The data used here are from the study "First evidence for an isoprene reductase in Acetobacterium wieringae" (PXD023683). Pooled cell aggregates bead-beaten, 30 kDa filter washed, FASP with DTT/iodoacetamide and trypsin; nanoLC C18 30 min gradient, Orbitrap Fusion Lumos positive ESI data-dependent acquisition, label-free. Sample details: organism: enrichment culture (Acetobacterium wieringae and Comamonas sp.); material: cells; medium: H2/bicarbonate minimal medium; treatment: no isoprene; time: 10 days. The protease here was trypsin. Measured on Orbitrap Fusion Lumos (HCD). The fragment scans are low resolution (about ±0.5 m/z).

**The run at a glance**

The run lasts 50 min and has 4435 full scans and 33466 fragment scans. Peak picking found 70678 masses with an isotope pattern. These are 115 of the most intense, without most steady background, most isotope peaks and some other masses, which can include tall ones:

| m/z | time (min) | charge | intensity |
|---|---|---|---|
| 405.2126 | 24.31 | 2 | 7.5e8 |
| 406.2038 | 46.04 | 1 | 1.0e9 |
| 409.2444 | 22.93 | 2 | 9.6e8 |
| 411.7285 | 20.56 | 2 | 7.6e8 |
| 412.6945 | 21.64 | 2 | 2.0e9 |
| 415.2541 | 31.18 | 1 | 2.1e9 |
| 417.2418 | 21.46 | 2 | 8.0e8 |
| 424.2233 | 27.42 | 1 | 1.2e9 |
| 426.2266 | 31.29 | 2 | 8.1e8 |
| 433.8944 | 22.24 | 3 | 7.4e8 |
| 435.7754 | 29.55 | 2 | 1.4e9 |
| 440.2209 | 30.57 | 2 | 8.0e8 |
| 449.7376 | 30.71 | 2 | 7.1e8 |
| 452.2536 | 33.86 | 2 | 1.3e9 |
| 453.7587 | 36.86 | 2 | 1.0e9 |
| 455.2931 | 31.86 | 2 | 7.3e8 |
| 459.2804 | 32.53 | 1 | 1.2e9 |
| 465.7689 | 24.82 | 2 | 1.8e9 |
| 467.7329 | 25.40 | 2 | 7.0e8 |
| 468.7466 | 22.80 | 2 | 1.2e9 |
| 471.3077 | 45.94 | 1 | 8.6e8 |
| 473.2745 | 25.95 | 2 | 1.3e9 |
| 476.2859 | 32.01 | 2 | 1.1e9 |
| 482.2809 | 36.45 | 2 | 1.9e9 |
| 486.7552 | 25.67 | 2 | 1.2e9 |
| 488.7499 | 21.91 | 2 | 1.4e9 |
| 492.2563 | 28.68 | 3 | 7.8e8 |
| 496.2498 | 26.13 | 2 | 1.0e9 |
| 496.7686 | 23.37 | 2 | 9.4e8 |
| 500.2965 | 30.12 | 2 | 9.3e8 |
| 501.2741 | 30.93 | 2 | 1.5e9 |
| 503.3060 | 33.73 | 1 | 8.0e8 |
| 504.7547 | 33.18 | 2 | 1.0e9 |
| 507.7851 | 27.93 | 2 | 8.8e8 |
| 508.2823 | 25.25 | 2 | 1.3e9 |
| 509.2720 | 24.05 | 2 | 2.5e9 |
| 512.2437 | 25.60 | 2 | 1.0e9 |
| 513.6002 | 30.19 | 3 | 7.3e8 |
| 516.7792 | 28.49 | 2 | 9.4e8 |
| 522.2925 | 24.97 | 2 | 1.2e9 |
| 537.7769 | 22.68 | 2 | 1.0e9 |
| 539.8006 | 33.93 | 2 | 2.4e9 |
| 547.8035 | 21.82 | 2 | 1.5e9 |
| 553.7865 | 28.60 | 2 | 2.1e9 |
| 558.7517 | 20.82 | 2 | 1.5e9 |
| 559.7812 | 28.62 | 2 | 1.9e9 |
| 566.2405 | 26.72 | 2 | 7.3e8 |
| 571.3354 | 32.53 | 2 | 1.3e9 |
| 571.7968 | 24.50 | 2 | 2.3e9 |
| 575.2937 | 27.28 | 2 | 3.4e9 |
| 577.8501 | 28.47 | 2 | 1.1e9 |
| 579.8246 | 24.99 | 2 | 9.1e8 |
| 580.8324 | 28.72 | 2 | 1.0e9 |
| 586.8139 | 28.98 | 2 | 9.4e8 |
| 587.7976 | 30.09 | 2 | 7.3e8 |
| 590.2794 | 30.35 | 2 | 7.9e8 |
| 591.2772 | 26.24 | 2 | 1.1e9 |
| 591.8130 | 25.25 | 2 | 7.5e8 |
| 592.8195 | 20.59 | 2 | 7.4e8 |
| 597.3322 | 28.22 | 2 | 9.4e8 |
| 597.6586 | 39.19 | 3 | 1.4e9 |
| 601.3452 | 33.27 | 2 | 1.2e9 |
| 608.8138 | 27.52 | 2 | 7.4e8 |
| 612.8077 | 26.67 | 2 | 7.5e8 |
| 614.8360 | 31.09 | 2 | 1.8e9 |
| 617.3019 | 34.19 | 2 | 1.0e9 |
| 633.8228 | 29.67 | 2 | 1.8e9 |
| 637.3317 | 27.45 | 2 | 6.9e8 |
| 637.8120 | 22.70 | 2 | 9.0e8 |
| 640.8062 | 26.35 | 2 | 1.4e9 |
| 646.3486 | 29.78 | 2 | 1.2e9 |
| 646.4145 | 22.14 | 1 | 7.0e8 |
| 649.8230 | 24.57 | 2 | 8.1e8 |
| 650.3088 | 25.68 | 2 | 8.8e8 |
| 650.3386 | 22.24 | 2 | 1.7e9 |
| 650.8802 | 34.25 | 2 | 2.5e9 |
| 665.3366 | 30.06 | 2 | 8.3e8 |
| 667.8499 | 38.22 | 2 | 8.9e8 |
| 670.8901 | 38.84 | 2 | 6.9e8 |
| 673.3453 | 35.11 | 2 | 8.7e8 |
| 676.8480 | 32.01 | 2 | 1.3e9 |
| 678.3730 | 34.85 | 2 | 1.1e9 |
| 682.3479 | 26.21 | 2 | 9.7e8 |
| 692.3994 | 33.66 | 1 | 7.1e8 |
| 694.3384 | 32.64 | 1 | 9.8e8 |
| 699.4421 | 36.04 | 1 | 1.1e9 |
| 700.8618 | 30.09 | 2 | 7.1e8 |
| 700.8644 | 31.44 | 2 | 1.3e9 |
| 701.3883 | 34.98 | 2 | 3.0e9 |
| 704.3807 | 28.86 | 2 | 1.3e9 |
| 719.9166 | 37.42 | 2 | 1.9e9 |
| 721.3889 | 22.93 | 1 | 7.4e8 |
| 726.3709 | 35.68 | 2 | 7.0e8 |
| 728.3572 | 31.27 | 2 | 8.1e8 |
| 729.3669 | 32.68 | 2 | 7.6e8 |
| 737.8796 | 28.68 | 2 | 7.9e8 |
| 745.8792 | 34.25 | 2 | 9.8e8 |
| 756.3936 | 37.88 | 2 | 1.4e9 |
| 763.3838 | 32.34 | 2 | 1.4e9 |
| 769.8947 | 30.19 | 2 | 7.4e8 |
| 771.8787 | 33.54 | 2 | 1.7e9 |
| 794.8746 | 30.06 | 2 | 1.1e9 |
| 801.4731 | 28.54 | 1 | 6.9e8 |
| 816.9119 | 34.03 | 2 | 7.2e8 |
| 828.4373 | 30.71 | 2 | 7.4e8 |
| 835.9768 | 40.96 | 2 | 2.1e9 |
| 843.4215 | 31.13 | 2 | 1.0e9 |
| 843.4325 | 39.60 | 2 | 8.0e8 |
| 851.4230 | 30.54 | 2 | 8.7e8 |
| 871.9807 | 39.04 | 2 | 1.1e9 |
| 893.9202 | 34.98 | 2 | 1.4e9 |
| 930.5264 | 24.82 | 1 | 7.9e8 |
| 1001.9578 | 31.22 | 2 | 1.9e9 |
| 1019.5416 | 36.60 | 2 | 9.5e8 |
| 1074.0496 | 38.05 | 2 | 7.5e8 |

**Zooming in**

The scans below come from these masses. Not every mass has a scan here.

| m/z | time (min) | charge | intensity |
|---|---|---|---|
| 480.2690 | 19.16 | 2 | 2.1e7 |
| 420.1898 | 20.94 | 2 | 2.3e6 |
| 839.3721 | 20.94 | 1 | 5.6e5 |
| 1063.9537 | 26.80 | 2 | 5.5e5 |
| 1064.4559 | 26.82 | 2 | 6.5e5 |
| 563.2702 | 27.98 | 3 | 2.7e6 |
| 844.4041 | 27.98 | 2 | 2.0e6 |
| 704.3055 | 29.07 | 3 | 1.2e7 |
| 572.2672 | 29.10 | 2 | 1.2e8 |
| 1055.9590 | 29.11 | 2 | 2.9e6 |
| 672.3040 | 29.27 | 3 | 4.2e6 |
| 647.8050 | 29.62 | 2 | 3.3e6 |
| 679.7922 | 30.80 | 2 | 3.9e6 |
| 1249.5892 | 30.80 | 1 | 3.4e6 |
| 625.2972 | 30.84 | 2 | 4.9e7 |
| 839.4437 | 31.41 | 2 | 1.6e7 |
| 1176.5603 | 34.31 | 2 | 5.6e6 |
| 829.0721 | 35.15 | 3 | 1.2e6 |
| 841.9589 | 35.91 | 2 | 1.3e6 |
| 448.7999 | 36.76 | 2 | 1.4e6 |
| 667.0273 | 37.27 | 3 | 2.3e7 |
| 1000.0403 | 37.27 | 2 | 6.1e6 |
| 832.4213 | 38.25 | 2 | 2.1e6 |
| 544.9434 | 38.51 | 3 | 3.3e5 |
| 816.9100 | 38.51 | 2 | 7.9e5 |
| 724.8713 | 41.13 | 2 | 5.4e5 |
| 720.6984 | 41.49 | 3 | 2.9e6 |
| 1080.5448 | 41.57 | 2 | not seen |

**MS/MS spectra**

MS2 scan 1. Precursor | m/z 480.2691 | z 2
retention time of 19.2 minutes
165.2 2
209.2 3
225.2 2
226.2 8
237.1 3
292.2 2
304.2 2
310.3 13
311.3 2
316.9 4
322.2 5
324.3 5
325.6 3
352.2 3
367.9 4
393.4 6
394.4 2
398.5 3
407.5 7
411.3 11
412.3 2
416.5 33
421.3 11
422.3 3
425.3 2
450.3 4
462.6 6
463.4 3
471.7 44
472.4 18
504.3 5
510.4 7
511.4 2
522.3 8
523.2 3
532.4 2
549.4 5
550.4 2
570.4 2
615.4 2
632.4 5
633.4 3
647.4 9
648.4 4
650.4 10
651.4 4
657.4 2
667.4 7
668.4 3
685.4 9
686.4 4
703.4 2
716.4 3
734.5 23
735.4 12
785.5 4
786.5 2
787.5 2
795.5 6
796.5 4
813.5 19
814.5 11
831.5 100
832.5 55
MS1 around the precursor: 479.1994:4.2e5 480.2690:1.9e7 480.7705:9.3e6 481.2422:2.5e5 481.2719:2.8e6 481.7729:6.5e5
Candidates, best first:
1. KPSHVTYK (prob. 0.99)
Annotation:
b2-NH3 209.2
b2 226.2
y2-H2O 292.2
y2 310.3
y3-H2O 393.4
y3-H2O isotope 394.4
y3 411.3
y3 isotope 412.3
y7^2+ 416.5
b4 450.3
prec-H2O^2+ 471.7
y4 510.4
y4 isotope 511.4
b5-NH3 532.4
b5 549.4
b5 isotope 550.4
b6-H2O 632.4
y5 647.4
y5 isotope 648.4
b6 650.4
b6 isotope 651.4
y6-H2O 716.4
y6 734.5
y6 isotope 735.4
a7 785.5
b7-H2O 795.5
b7 813.5
y7 831.5
y7 isotope 832.5

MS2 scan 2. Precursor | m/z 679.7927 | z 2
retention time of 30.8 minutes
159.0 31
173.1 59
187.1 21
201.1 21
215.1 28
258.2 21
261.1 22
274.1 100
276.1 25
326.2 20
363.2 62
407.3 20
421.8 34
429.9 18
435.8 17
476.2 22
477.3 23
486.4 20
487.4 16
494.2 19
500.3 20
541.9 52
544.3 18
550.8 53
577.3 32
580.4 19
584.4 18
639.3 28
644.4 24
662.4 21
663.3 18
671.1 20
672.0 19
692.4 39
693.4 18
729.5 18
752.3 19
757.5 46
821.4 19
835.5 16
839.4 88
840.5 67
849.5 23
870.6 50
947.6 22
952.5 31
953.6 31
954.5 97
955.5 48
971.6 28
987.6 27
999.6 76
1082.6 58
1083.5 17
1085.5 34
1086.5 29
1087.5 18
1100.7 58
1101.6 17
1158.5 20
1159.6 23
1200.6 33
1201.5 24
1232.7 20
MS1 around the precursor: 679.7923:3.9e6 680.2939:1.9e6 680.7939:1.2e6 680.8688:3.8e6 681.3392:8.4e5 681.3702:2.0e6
Candidates, best first:
1. TGDMDFDTISEK (prob. 0.99)
Annotation:
b2 159.0
y2-H2O 258.2
b3 274.1
y2 276.1
y3 363.2
y4 476.2
y5 577.3
a6 639.3
prec-H2O^2+ 671.1
y6 692.4
y6 isotope 693.4
y7-H2O 821.4
y7 839.4
y8 954.5
y8 isotope 955.5
b10 1083.5
y9 1085.5
y9 isotope 1086.5
y10 1200.6
y10 isotope 1201.5

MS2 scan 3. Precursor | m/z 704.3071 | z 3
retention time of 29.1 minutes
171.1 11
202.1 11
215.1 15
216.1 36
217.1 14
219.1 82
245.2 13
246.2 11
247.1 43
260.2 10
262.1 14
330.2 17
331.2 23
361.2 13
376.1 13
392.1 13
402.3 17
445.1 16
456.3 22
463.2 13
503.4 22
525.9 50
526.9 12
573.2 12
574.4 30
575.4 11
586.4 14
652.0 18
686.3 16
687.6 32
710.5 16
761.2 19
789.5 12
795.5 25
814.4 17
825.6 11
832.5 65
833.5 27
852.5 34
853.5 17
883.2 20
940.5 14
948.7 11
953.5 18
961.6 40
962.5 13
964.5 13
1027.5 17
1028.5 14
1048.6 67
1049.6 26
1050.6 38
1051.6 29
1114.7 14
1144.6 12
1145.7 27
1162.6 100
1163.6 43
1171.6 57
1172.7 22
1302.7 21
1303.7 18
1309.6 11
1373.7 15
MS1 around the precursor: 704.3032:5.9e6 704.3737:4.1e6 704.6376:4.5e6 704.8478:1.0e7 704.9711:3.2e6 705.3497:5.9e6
Candidates, best first:
1. TNMDEFAMGSSTENSAYKK (prob. 0.99)
Annotation:
b2 216.1
b3-NH3 330.2
b4-NH3 445.1
y11^2+ or b11^2+ 586.4
y12^2+ 652.0
y13^2+ 687.6
y6 710.5
y14^2+ 761.2
y15^2+ 825.6
y16^2+ 883.2
y8 or b8 940.5
y17^2+ 948.7
y9 1027.5
y9 isotope 1028.5
y10 1114.7
y11 1171.6
y11 isotope 1172.7
y12 1302.7
y12 isotope 1303.7
y13 1373.7

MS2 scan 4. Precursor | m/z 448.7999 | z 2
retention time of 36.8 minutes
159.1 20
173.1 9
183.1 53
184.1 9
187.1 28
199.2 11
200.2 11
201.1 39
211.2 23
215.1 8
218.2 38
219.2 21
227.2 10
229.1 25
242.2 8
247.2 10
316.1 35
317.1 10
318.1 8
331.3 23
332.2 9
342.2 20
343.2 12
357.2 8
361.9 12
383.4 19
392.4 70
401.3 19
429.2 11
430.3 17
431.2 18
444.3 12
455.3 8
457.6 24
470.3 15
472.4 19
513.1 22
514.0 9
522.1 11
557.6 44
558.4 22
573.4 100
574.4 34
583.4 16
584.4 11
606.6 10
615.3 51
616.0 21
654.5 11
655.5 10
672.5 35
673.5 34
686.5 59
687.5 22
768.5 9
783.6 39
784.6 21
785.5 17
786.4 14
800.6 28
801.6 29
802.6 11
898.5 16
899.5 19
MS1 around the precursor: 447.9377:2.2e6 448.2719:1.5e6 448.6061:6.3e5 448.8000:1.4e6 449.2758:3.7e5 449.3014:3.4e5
Candidates, best first:
1. LPITALIR (prob. 0.98)
Annotation:
a2 183.1
b2 211.2
y3-H2O or y7-H2O^2+ 383.4
y7^2+ 392.4
y3 401.3
y4 472.4
y5 573.4
y5 isotope 574.4
y6 686.5
y6 isotope 687.5
y7 783.6
y7 isotope 784.6

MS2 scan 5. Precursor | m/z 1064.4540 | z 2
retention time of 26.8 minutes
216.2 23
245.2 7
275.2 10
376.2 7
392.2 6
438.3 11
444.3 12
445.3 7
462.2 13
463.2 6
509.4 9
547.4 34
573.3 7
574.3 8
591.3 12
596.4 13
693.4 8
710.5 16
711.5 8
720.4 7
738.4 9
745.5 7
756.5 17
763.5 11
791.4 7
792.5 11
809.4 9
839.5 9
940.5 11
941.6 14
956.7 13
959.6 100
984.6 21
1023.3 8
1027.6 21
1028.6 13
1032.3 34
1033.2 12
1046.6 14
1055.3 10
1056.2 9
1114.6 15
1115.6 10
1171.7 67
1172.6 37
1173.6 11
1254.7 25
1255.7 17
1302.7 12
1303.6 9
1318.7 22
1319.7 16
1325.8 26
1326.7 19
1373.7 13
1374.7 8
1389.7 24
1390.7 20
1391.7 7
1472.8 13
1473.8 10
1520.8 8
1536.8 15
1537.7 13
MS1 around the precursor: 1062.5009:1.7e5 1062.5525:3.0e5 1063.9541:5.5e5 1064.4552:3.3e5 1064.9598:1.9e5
Candidates, best first:
1. TNMDEFAM(ox)GSSTENSAYKK at M+1 (prob. 0.99)
Annotation:
b2 216.2
y2 275.2
y3 438.3
b4-H2O 444.3
b4 462.2
y4 509.4
b5-H2O 573.3
b5-NH3 574.3
b5 591.3
y5 596.4
y6-NH3 693.4
y6 710.5
y6 isotope 711.5
b6-H2O 720.4
b6 738.4
b7-H2O 791.4
b7-NH3 792.5
b7 809.4
y7 839.5
y8 940.5
y17^2+ 956.7
y9 1027.6
y9 isotope 1028.6
prec-H2O^2+ 1055.3
y10 1114.6
y10 isotope 1115.6
y11 1171.7
y11 isotope 1172.6
y12 1318.7
y12 isotope 1319.7
y13 1389.7
y13 isotope 1390.7
y14 1536.8
y14 isotope 1537.7

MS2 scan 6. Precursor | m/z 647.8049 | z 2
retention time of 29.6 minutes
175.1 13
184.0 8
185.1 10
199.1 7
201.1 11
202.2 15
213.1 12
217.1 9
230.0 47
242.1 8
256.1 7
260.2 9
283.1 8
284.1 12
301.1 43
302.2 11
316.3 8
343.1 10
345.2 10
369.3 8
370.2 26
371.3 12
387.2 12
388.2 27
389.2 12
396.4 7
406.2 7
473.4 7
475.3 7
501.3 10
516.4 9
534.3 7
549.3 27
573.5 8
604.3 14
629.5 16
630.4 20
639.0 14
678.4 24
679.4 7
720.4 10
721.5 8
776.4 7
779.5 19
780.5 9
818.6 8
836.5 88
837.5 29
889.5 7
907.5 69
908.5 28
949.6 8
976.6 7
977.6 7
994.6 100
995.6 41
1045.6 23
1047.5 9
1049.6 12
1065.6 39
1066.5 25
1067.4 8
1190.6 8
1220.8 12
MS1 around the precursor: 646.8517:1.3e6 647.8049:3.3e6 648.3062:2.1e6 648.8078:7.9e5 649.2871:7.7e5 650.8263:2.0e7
Candidates, best first:
1. NDASAGTEGFGLR (prob. 0.99)
Annotation:
y1 175.1
a2 202.2
b2-NH3 213.1
b2 230.0
b3-H2O 283.1
b3-NH3 284.1
b3 301.1
y3 345.2
b4-H2O 370.2
b4 388.2
y4-NH3 475.3
b6 516.4
y5 549.3
prec-H2O^2+ 639.0
y6 678.4
y6 isotope 679.4
y7 779.5
y7 isotope 780.5
y8-H2O 818.6
y8 836.5
y8 isotope 837.5
y9-H2O 889.5
y9 907.5
y9 isotope 908.5
y10-H2O 976.6
y10-NH3 977.6
y10 994.6
y10 isotope 995.6
y11-H2O 1047.5
y11 1065.6
y11 isotope 1066.5

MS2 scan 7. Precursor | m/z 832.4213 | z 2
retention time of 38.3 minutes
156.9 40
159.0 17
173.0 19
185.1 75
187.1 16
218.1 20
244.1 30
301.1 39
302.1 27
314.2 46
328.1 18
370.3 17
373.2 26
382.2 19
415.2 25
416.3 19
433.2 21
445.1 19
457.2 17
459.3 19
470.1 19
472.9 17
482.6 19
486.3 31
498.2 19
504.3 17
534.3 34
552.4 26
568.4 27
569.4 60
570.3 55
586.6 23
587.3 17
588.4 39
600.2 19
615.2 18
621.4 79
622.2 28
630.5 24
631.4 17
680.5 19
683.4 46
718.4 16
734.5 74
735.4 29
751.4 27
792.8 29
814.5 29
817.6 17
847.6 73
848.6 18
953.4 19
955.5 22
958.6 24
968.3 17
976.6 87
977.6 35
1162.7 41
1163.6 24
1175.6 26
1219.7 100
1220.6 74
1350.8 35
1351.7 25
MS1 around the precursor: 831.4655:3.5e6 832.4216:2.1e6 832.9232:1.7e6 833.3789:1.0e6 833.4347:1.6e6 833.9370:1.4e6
Candidates, best first:
1. LAEMGWEILSTGGTAK (prob. 0.99)
Annotation:
imm(W) 159.0
b2 185.1
y2 218.1
b3 314.2
y5-H2O or y9-H2O^2+ 415.2
y5 433.2
y6 534.3
y7 621.4
y7 isotope 622.2
y8 734.5
y8 isotope 735.4
y9 847.6
y9 isotope 848.6
y10-H2O 958.6
y10 976.6
y10 isotope 977.6
y11 1162.7
y11 isotope 1163.6
y12 1219.7
y12 isotope 1220.6
y13 1350.8
y13 isotope 1351.7

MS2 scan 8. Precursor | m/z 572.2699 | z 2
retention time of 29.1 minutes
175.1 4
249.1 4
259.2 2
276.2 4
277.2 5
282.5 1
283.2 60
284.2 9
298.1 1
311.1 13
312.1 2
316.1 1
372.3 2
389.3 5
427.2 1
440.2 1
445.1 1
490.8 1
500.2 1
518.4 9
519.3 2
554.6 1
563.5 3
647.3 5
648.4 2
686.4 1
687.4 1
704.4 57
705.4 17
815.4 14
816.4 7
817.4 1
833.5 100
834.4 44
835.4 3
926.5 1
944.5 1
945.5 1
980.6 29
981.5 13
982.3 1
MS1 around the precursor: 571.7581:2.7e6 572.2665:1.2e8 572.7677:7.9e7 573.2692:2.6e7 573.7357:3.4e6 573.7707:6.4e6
Candidates, best first:
1. YFEGEELTR (prob. 0.99)
Annotation:
y1 175.1
y2 276.2
a2 283.2
b2 311.1
y3-NH3 372.3
y3 389.3
y4 518.4
y4 isotope 519.3
prec-H2O^2+ 563.5
y5 647.3
y5 isotope 648.4
y6 704.4
y6 isotope 705.4
y7-H2O 815.4
y7 833.5
y7 isotope 834.4
y8 980.6
y8 isotope 981.5

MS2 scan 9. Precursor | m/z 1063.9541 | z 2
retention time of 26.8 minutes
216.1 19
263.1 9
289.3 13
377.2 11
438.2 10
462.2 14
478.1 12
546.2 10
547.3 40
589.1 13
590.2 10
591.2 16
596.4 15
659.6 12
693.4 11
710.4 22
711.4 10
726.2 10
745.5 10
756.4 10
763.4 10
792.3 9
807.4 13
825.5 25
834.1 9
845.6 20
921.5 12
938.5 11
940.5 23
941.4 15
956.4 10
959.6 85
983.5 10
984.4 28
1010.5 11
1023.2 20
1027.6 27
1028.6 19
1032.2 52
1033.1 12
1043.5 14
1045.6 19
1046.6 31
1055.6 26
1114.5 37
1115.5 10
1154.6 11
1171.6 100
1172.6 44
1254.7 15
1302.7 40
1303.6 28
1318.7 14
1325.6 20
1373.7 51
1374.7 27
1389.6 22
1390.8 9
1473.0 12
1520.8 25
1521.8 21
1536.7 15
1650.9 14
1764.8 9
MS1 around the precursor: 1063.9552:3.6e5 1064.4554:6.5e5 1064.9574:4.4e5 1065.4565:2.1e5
Relative to scan 3, the neutral mass is about 15.99 Da heavier. The peaks in common include that scan's b2, y6, y9, y10, y11, y12 and y13.
Candidates, best first:
1. TNM(ox)DEFAMGSSTENSAYKK (prob. 0.98)
Annotation:
b2 216.1
y3 438.2
b4 478.1
b5-H2O 589.1
y5 596.4
y6-NH3 693.4
y6 710.4
y6 isotope 711.4
a6 726.2
b7-H2O 807.4
b7 or y15^2+ 825.5
b8-H2O 938.5
y8 940.5
y8 isotope 941.4
b8 956.4
y9-NH3 1010.5
y9 1027.6
y9 isotope 1028.6
y10 1114.5
y10 isotope 1115.5
y11-NH3 1154.6
y11 1171.6
y11 isotope 1172.6
y12 1302.7
y12 isotope 1303.6
y13 1373.7
y13 isotope 1374.7
a13 1389.6
y14 1520.8
y14 isotope 1521.8
y16 1764.8

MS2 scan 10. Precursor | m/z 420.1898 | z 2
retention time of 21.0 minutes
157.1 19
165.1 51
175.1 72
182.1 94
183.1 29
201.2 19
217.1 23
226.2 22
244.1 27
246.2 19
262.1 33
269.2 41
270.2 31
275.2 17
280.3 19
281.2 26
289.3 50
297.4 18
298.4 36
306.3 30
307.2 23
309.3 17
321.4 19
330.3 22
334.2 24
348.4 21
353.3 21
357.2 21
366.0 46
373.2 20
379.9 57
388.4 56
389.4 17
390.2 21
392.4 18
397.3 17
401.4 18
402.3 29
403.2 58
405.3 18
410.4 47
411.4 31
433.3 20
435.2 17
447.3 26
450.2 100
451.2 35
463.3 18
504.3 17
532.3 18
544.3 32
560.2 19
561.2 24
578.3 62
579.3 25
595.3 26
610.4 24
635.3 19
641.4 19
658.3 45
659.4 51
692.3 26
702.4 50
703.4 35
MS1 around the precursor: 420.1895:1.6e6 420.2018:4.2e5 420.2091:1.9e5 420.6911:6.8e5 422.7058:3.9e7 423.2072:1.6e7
Candidates, best first:
1. M(ox)NKPGNY (prob. 0.99)
Annotation:
y1 182.1
b2-H2O 244.1
b2 262.1
y3 353.3
b3-NH3 373.2
b3 390.2
y4 450.2
y4 isotope 451.2
b5 544.3
y5 578.3
y5 isotope 579.3
b6 658.3
y6 692.3

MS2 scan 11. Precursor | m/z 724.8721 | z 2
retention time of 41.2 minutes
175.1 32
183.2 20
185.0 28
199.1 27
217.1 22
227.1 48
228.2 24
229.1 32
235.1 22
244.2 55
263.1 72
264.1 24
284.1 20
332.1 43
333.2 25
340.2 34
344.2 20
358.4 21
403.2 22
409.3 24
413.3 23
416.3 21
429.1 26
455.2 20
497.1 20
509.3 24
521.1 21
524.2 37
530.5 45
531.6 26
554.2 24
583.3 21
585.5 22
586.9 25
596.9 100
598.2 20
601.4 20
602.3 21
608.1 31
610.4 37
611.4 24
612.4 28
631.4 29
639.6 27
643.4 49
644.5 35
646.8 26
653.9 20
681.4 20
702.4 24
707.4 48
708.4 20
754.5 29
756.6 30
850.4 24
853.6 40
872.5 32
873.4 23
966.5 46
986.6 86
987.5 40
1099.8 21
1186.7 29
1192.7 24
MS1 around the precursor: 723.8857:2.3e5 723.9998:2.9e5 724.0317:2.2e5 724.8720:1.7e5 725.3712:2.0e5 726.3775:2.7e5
Candidates, best first:
1. FDSIDDLINQIR (prob. 0.99)
Annotation:
y1 175.1
a2 235.1
b2 263.1
b3-H2O 332.1
y3 416.3
y4 530.5
y5 643.4
y6 756.6
y8 986.6
y8 isotope 987.5
y9 1099.8
y10 1186.7

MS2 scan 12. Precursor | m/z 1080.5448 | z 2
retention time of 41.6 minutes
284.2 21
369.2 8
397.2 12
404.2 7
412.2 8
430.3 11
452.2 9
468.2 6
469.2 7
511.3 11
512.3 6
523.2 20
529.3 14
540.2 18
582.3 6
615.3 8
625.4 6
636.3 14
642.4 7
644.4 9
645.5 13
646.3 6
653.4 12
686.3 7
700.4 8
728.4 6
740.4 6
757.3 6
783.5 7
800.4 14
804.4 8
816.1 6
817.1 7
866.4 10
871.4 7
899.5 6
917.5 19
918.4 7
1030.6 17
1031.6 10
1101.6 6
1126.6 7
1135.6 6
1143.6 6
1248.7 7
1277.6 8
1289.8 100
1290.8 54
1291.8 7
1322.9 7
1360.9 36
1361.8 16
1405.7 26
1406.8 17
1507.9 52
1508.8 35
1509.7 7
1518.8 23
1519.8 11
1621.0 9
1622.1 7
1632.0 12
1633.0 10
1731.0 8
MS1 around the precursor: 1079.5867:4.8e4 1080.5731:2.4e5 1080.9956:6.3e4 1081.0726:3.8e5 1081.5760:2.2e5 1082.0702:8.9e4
Candidates, best first:
1. DSVGAVILGAYEHISEGDTVK (prob. 0.90)
Annotation:
b3-H2O 284.2
b5-H2O 412.2
b5 430.3
b6-H2O 511.3
b6 529.3
b7 642.4
y11 1277.6
y13 1405.7
y13 isotope 1406.8
y14 1518.8
y14 isotope 1519.8
y15 1632.0
y15 isotope 1633.0
y16 1731.0

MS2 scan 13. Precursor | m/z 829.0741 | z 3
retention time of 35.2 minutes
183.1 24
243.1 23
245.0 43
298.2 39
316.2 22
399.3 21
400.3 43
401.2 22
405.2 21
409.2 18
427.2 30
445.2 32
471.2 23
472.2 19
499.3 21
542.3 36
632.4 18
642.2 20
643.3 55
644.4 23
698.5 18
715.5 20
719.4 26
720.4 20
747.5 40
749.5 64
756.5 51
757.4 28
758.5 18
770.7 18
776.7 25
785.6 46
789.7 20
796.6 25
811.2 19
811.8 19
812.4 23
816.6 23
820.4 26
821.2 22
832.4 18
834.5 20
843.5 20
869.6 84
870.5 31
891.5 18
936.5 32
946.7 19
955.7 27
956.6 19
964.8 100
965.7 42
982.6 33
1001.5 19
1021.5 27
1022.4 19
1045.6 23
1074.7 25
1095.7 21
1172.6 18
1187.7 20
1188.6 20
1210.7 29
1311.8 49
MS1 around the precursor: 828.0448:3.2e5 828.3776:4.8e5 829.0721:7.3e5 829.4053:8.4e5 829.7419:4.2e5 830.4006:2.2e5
Candidates, best first:
1. EADEIGGEGSTQTDLIILTHETR (prob. 0.99)
Annotation:
b2-H2O 183.1
b3-H2O 298.2
b3 316.2
y3 405.2
b4-H2O 427.2
b4 445.2
y4 542.3
y5 643.3
y6 756.5
y6 isotope 757.4
y7 869.6
y7 isotope 870.5
y17^2+ 936.5
y18-H2O^2+ 955.7
y18^2+ 964.8
y8 982.6
y19^2+ 1021.5
y9 1095.7
y10 1210.7
y11 1311.8

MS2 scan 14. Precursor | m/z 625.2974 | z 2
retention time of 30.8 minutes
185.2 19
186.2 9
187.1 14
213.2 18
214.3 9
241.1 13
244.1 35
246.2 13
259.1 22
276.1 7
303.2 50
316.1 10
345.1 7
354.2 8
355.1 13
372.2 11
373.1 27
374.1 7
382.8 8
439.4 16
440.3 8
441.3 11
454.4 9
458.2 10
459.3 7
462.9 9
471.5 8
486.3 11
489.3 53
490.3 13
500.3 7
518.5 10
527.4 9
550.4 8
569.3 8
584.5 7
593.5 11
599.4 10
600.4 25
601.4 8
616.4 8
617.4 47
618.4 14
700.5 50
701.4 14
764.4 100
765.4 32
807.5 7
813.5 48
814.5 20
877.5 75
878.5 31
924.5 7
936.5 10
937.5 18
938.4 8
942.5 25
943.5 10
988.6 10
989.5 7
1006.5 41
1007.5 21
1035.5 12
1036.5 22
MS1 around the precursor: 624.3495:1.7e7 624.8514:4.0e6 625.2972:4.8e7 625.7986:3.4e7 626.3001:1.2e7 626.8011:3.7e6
Candidates, best first:
1. GGEELM(ox)QWGVK (prob. 0.99)
Annotation:
b3 244.1
y2 246.2
y3 303.2
a4 345.1
b4-H2O 355.1
b4 373.1
b4 isotope 374.1
y6^2+ 382.8
y7^2+ 439.4
a5 458.2
y4-H2O 471.5
b5 486.3
y4 489.3
y4 isotope 490.3
y5-NH3 600.4
y5-NH3 isotope 601.4
prec-H2O^2+ 616.4
y5 617.4
y5 isotope 618.4
y6 764.4
y6 isotope 765.4
y7 877.5
y7 isotope 878.5
y8 1006.5
y8 isotope 1007.5

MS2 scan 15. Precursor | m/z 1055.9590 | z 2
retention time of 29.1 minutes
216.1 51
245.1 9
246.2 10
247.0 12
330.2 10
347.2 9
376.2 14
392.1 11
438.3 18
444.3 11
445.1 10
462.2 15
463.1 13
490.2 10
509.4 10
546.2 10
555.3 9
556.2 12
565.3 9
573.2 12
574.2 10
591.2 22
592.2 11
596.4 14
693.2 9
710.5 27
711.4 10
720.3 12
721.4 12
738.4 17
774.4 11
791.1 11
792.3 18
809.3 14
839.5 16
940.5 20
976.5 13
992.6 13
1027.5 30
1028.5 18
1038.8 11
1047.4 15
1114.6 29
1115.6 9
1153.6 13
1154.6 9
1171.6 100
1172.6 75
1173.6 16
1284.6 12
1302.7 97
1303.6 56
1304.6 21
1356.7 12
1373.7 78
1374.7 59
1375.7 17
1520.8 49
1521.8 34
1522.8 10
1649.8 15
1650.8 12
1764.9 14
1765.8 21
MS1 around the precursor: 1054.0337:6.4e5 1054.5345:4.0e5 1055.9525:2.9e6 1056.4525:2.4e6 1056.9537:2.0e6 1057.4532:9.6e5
The same neutral mass as scan 3, at another charge and at about the same time. Shared peaks include scan 3's b2, y6, y9, y10, y11, y12 and y13.
Candidates, best first:
1. TNMDEFAMGSSTENSAYKK (prob. 0.99)
Annotation:
b2 216.1
b3-NH3 330.2
b3 347.2
y3 438.3
b4-H2O 444.3
b4 462.2
y4 509.4
b5-H2O 573.2
b5 591.2
b5 isotope 592.2
y5 596.4
y6 710.5
y6 isotope 711.4
b6-H2O 720.3
b6-NH3 721.4
b6 738.4
b7-NH3 792.3
b7 809.3
y7 839.5
y8 940.5
y9 1027.5
y9 isotope 1028.5
y10 1114.6
y10 isotope 1115.6
y11-H2O 1153.6
y11 1171.6
y11 isotope 1172.6
y12-H2O 1284.6
y12 1302.7
y12 isotope 1303.6
y13-NH3 1356.7
y13 1373.7
y13 isotope 1374.7
y14 1520.8
y14 isotope 1521.8
y15 1649.8
y15 isotope 1650.8
y16 1764.9

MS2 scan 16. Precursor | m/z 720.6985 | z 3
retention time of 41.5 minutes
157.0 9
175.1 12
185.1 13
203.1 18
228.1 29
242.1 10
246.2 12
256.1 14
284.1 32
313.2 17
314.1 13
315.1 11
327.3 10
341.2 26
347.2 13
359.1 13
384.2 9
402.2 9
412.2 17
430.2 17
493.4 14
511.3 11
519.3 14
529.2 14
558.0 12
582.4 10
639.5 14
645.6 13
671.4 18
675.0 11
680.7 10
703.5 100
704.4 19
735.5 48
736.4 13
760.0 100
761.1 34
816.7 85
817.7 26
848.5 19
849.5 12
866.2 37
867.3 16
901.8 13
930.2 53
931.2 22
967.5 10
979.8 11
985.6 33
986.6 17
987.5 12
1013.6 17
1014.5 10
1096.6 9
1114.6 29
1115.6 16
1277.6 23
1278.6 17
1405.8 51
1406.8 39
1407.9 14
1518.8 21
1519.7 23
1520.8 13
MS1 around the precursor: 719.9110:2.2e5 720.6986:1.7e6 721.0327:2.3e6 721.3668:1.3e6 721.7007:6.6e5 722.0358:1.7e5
The same neutral mass as scan 12, at another charge and at about the same time. Recurring here: scan 12's b5, b6, y11, y13 and y14.
Candidates, best first:
1. DSVGAVILGAYEHISEGDTVK (prob. 0.99)
Annotation:
a2 175.1
b2-H2O 185.1
b2 203.1
y2-H2O 228.1
y2 246.2
b3-H2O 284.1
b4-H2O 341.2
y3 347.2
b4 359.1
b5-H2O 412.2
b5 430.2
y9^2+ 493.4
b6-H2O 511.3
y5 519.3
b6 529.2
y10^2+ 558.0
y11^2+ 639.5
y12^2+ 675.0
y13^2+ 703.5
y7 735.5
y7 isotope 736.4
y14^2+ 760.0
y15^2+ 816.7
y8 848.5
y8 isotope 849.5
y16^2+ 866.2
y17^2+ 901.8
y18^2+ 930.2
y9-H2O 967.5
y19^2+ 979.8
y9 985.6
y9 isotope 986.6
y10-H2O 1096.6
y10 1114.6
y10 isotope 1115.6
y11 1277.6
y11 isotope 1278.6
y13 1405.8
y13 isotope 1406.8
y14 1518.8
y14 isotope 1519.7

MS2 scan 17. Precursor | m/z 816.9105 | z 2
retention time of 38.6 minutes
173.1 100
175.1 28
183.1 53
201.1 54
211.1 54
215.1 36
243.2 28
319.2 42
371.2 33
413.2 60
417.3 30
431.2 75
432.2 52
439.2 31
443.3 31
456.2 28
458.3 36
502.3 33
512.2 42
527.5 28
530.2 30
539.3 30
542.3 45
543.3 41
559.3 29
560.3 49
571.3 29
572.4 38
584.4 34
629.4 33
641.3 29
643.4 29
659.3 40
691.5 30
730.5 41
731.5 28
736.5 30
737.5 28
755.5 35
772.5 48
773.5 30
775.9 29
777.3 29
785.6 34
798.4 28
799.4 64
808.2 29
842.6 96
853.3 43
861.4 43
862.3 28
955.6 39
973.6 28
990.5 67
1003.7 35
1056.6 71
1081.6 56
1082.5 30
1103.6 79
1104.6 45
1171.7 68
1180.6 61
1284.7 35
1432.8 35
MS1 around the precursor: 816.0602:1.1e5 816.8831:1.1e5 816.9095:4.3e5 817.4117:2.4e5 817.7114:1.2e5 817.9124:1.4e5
Candidates, best first:
1. TVDDVIEMAVQIN(deam)GK (prob. 0.95)
Annotation:
a2 173.1
b2-H2O 183.1
b2 201.1
y3 319.2
b4-H2O 413.2
b4 431.2
b5-H2O 512.2
b5 530.2
y5-H2O 542.3
y5 560.3
y6-H2O 641.3
b6 643.4
y6 or y12^2+ 659.3
y7 730.5
prec-H2O^2+ 808.2
y8 861.4
y8 isotope 862.3
y9 990.5
y10 1103.6
y10 isotope 1104.6
y13 1432.8

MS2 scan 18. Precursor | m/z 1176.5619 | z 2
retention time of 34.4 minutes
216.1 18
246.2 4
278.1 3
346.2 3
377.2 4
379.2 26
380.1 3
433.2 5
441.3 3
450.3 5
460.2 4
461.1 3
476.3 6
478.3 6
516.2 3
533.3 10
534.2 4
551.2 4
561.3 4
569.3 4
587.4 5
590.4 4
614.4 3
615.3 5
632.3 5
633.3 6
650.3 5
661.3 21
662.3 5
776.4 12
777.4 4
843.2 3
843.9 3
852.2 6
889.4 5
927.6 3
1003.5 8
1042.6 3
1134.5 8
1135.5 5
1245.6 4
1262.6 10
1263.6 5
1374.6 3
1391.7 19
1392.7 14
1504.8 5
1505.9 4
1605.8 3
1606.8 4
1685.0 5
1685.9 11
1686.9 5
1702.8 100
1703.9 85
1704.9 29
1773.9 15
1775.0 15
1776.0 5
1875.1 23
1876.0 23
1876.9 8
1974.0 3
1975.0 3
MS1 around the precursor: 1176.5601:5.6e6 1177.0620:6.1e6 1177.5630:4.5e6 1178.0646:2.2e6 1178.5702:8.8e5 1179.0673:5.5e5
Candidates, best first:
1. TNYVTAPTIEQMNIDANTEAR (prob. 0.99)
Annotation:
b2 216.1
y2 246.2
b3 379.2
b3 isotope 380.1
a4 450.3
b4-H2O 460.2
y4 476.3
b4 478.3
a5 551.2
b5-H2O 561.3
y5 590.4
b6-H2O 632.3
b6-NH3 633.3
b6 650.3
y6 661.3
y6 isotope 662.3
y7 776.4
y7 isotope 777.4
y15^2+ 852.2
y8 889.4
y9 1003.5
y10 1134.5
y10 isotope 1135.5
y11-NH3 1245.6
y11 1262.6
y11 isotope 1263.6
y12-NH3 1374.6
y12 1391.7
y12 isotope 1392.7
y13 1504.8
y13 isotope 1505.9
y14 1605.8
y14 isotope 1606.8
y15-H2O 1685.0
y15-NH3 1685.9
y15-NH3 isotope 1686.9
y15 1702.8
y15 isotope 1703.9
y16 1773.9
y16 isotope 1775.0
y17 1875.1
y17 isotope 1876.0
b17 1876.9
y18 1974.0
y18 isotope 1975.0

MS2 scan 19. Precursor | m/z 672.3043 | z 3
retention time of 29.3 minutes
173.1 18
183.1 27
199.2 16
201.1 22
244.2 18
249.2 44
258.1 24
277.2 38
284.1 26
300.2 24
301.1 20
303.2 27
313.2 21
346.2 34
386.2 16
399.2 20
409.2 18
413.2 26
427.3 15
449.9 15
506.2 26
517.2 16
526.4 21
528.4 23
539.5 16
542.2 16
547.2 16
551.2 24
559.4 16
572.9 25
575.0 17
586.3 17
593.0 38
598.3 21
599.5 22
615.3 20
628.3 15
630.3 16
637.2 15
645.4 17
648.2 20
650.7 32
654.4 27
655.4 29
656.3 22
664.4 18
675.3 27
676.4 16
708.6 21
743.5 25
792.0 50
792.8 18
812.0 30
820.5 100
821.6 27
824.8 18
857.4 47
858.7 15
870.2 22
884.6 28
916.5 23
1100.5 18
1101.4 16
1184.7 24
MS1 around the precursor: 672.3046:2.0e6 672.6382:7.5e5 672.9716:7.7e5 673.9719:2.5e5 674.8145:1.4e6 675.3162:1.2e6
Candidates, best first:
1. IYVGPADDGGWSQAHDNGR (prob. 0.99)
Annotation:
a2 249.2
b2 277.2
y3 346.2
y11^2+ 593.0
y5 598.3
y12^2+ 650.7
y14^2+ 743.5
y15^2+ 792.0
y16^2+ 820.5
y17^2+ 870.2
y8 884.6
y11 1184.7

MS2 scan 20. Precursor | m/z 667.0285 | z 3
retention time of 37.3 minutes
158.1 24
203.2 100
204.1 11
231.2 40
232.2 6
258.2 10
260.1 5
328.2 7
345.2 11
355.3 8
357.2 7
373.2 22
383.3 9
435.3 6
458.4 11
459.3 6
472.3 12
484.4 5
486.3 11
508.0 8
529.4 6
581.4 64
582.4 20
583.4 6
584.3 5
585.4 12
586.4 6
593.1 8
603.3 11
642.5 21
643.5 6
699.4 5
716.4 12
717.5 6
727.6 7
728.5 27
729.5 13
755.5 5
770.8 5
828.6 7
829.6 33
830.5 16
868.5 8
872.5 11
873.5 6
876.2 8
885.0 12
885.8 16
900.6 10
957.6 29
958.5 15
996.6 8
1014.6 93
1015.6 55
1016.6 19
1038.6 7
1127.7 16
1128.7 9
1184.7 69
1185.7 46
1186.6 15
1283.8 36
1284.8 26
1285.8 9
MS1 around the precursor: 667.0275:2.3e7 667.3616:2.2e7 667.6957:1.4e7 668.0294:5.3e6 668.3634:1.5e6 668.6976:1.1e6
Candidates, best first:
1. MVLDSGIVGLGGATFPTHVK (prob. 0.99)
Annotation:
a2 203.2
b2 231.2
y3 383.3
b4 459.3
y4 484.4
y10^2+ 508.0
y5 581.4
y5 isotope 582.4
b6-H2O 585.4
b6-H2O isotope 586.4
y12^2+ 593.1
b6 603.3
y13^2+ 642.5
b7 716.4
b7 isotope 717.5
y15^2+ 727.6
y6 728.5
y6 isotope 729.5
y17^2+ 828.6
y7 829.6
y7 isotope 830.5
b18-H2O^2+ 868.5
b9 872.5
b9 isotope 873.5
y18-H2O^2+ 876.2
y18^2+ 885.0
y8 900.6
y9 957.6
y9 isotope 958.5
y10-H2O 996.6
y10 1014.6
y10 isotope 1015.6
y11 1127.7
y11 isotope 1128.7
y12 1184.7
y12 isotope 1185.7
y13 1283.8
y13 isotope 1284.8

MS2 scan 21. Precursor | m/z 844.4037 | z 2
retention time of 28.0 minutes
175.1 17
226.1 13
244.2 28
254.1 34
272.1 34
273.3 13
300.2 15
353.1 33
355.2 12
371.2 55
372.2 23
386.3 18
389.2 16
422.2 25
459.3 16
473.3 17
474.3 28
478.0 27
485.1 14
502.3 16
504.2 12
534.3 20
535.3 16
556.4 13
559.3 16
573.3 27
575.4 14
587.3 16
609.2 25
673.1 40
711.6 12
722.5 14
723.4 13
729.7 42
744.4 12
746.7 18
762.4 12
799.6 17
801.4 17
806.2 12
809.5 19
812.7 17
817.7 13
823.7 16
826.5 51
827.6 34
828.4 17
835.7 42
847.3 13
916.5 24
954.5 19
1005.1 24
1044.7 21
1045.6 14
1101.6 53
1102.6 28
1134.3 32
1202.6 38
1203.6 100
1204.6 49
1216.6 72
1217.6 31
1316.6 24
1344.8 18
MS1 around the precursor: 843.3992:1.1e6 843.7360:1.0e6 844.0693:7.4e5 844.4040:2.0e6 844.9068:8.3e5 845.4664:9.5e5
Candidates, best first:
1. DDLKDGGAGHFADTIR (prob. 0.99)
Annotation:
y1 175.1
y3 389.2
y4 504.2
a5 559.3
y5 575.4
b5 587.3
y13^2+ 673.1
y6 722.5
y14^2+ 729.7
prec-H2O^2+ 835.7
y8 916.5
y10 1044.7
y10 isotope 1045.6
y11 1101.6
y11 isotope 1102.6
y12 1216.6
y12 isotope 1217.6
y13 1344.8

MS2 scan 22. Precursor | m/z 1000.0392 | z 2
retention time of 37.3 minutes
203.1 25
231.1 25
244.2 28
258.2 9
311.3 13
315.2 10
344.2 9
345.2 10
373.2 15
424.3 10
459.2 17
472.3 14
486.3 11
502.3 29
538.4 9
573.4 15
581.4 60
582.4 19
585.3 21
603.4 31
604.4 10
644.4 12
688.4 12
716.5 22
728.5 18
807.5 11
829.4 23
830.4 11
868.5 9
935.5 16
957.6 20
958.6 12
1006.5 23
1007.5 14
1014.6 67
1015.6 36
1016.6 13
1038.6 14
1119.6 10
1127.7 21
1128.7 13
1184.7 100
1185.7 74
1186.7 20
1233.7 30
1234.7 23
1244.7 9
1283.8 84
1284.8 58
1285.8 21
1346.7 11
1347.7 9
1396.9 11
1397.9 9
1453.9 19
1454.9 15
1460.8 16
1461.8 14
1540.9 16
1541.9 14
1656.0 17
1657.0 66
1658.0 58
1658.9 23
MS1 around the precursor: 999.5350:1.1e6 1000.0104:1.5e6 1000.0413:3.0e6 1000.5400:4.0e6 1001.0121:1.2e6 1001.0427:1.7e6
Same neutral mass as scan 20, in a different charge state and at about the same time. The peaks in common include that scan's y5, y6, y7, y9, y10, y11, y12 and y13.
Candidates, best first:
1. MVLDSGIVGLGGATFPTHVK (prob. 0.99)
Annotation:
a2 203.1
b2 231.1
b3 344.2
b4 459.2
y5 581.4
y5 isotope 582.4
b6-H2O 585.3
b6 603.4
b6 isotope 604.4
a7 688.4
b7 716.5
y6 728.5
y7 829.4
y7 isotope 830.4
y9 957.6
y9 isotope 958.6
y10 1014.6
y10 isotope 1015.6
y11 1127.7
y11 isotope 1128.7
y12 1184.7
y12 isotope 1185.7
y13 1283.8
y13 isotope 1284.8
y14 1396.9
y14 isotope 1397.9
y15 1453.9
y15 isotope 1454.9
y16 1540.9
y16 isotope 1541.9
y17 1656.0

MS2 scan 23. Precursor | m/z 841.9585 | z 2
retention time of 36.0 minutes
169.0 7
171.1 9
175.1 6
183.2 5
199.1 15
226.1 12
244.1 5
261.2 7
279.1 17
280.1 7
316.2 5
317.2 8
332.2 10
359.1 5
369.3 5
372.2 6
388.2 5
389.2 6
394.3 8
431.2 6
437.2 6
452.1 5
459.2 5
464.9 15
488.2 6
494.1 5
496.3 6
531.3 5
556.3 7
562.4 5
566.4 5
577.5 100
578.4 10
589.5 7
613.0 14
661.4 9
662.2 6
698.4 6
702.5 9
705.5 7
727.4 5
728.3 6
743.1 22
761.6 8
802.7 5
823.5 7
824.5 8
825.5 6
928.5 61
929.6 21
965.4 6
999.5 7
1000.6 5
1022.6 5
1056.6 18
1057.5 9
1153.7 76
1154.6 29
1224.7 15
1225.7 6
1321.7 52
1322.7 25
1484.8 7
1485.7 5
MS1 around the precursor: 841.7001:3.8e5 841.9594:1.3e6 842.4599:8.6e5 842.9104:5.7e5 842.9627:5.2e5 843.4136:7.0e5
Candidates, best first:
1. VVYPAPGAPELAEITR (prob. 0.99)
Annotation:
a2 171.1
y1 175.1
b2 199.1
y3-NH3 372.2
y3 389.2
b4 459.2
y8^2+ 464.9
y11^2+ 577.5
y5 589.5
y12^2+ 613.0
y13^2+ 661.4
y6 702.5
a8 727.4
y14^2+ 743.1
a9 824.5
y8 928.5
y8 isotope 929.6
y9 999.5
y9 isotope 1000.6
y10 1056.6
y10 isotope 1057.5
y11 1153.7
y11 isotope 1154.6
y12 1224.7
y12 isotope 1225.7
y13 1321.7
y13 isotope 1322.7
y14 1484.8
y14 isotope 1485.7

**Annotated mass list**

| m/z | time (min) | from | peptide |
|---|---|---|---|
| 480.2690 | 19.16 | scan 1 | KPSHVTYK |
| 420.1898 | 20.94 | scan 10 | M(ox)NKPGNY |
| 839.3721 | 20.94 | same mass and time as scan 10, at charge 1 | M(ox)NKPGNY |
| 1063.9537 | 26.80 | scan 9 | TNM(ox)DEFAMGSSTENSAYKK |
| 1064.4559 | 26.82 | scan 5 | TNMDEFAM(ox)GSSTENSAYKK at M+1 |
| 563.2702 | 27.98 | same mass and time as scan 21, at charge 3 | DDLKDGGAGHFADTIR |
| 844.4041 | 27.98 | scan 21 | DDLKDGGAGHFADTIR |
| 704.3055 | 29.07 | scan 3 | TNMDEFAMGSSTENSAYKK |
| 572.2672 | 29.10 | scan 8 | YFEGEELTR |
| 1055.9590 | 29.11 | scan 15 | TNMDEFAMGSSTENSAYKK |
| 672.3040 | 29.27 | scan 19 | IYVGPADDGGWSQAHDNGR |
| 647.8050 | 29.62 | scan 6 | NDASAGTEGFGLR |
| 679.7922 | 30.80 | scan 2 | TGDMDFDTISEK |
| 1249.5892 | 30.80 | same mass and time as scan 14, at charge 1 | GGEELM(ox)QWGVK |
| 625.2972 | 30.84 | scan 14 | GGEELM(ox)QWGVK |
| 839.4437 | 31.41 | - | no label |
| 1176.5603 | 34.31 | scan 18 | TNYVTAPTIEQMNIDANTEAR |
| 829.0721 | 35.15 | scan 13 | EADEIGGEGSTQTDLIILTHETR |
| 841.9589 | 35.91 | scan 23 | VVYPAPGAPELAEITR |
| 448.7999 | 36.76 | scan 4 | LPITALIR |
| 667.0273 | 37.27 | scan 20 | MVLDSGIVGLGGATFPTHVK |
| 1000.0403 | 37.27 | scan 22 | MVLDSGIVGLGGATFPTHVK |
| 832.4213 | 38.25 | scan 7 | LAEMGWEILSTGGTAK |
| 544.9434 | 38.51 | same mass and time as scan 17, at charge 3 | TVDDVIEMAVQIN(deam)GK |
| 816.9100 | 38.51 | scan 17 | TVDDVIEMAVQIN(deam)GK |
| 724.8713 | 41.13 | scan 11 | FDSIDDLINQIR |
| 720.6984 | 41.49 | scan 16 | DSVGAVILGAYEHISEGDTVK |
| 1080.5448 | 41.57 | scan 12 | DSVGAVILGAYEHISEGDTVK |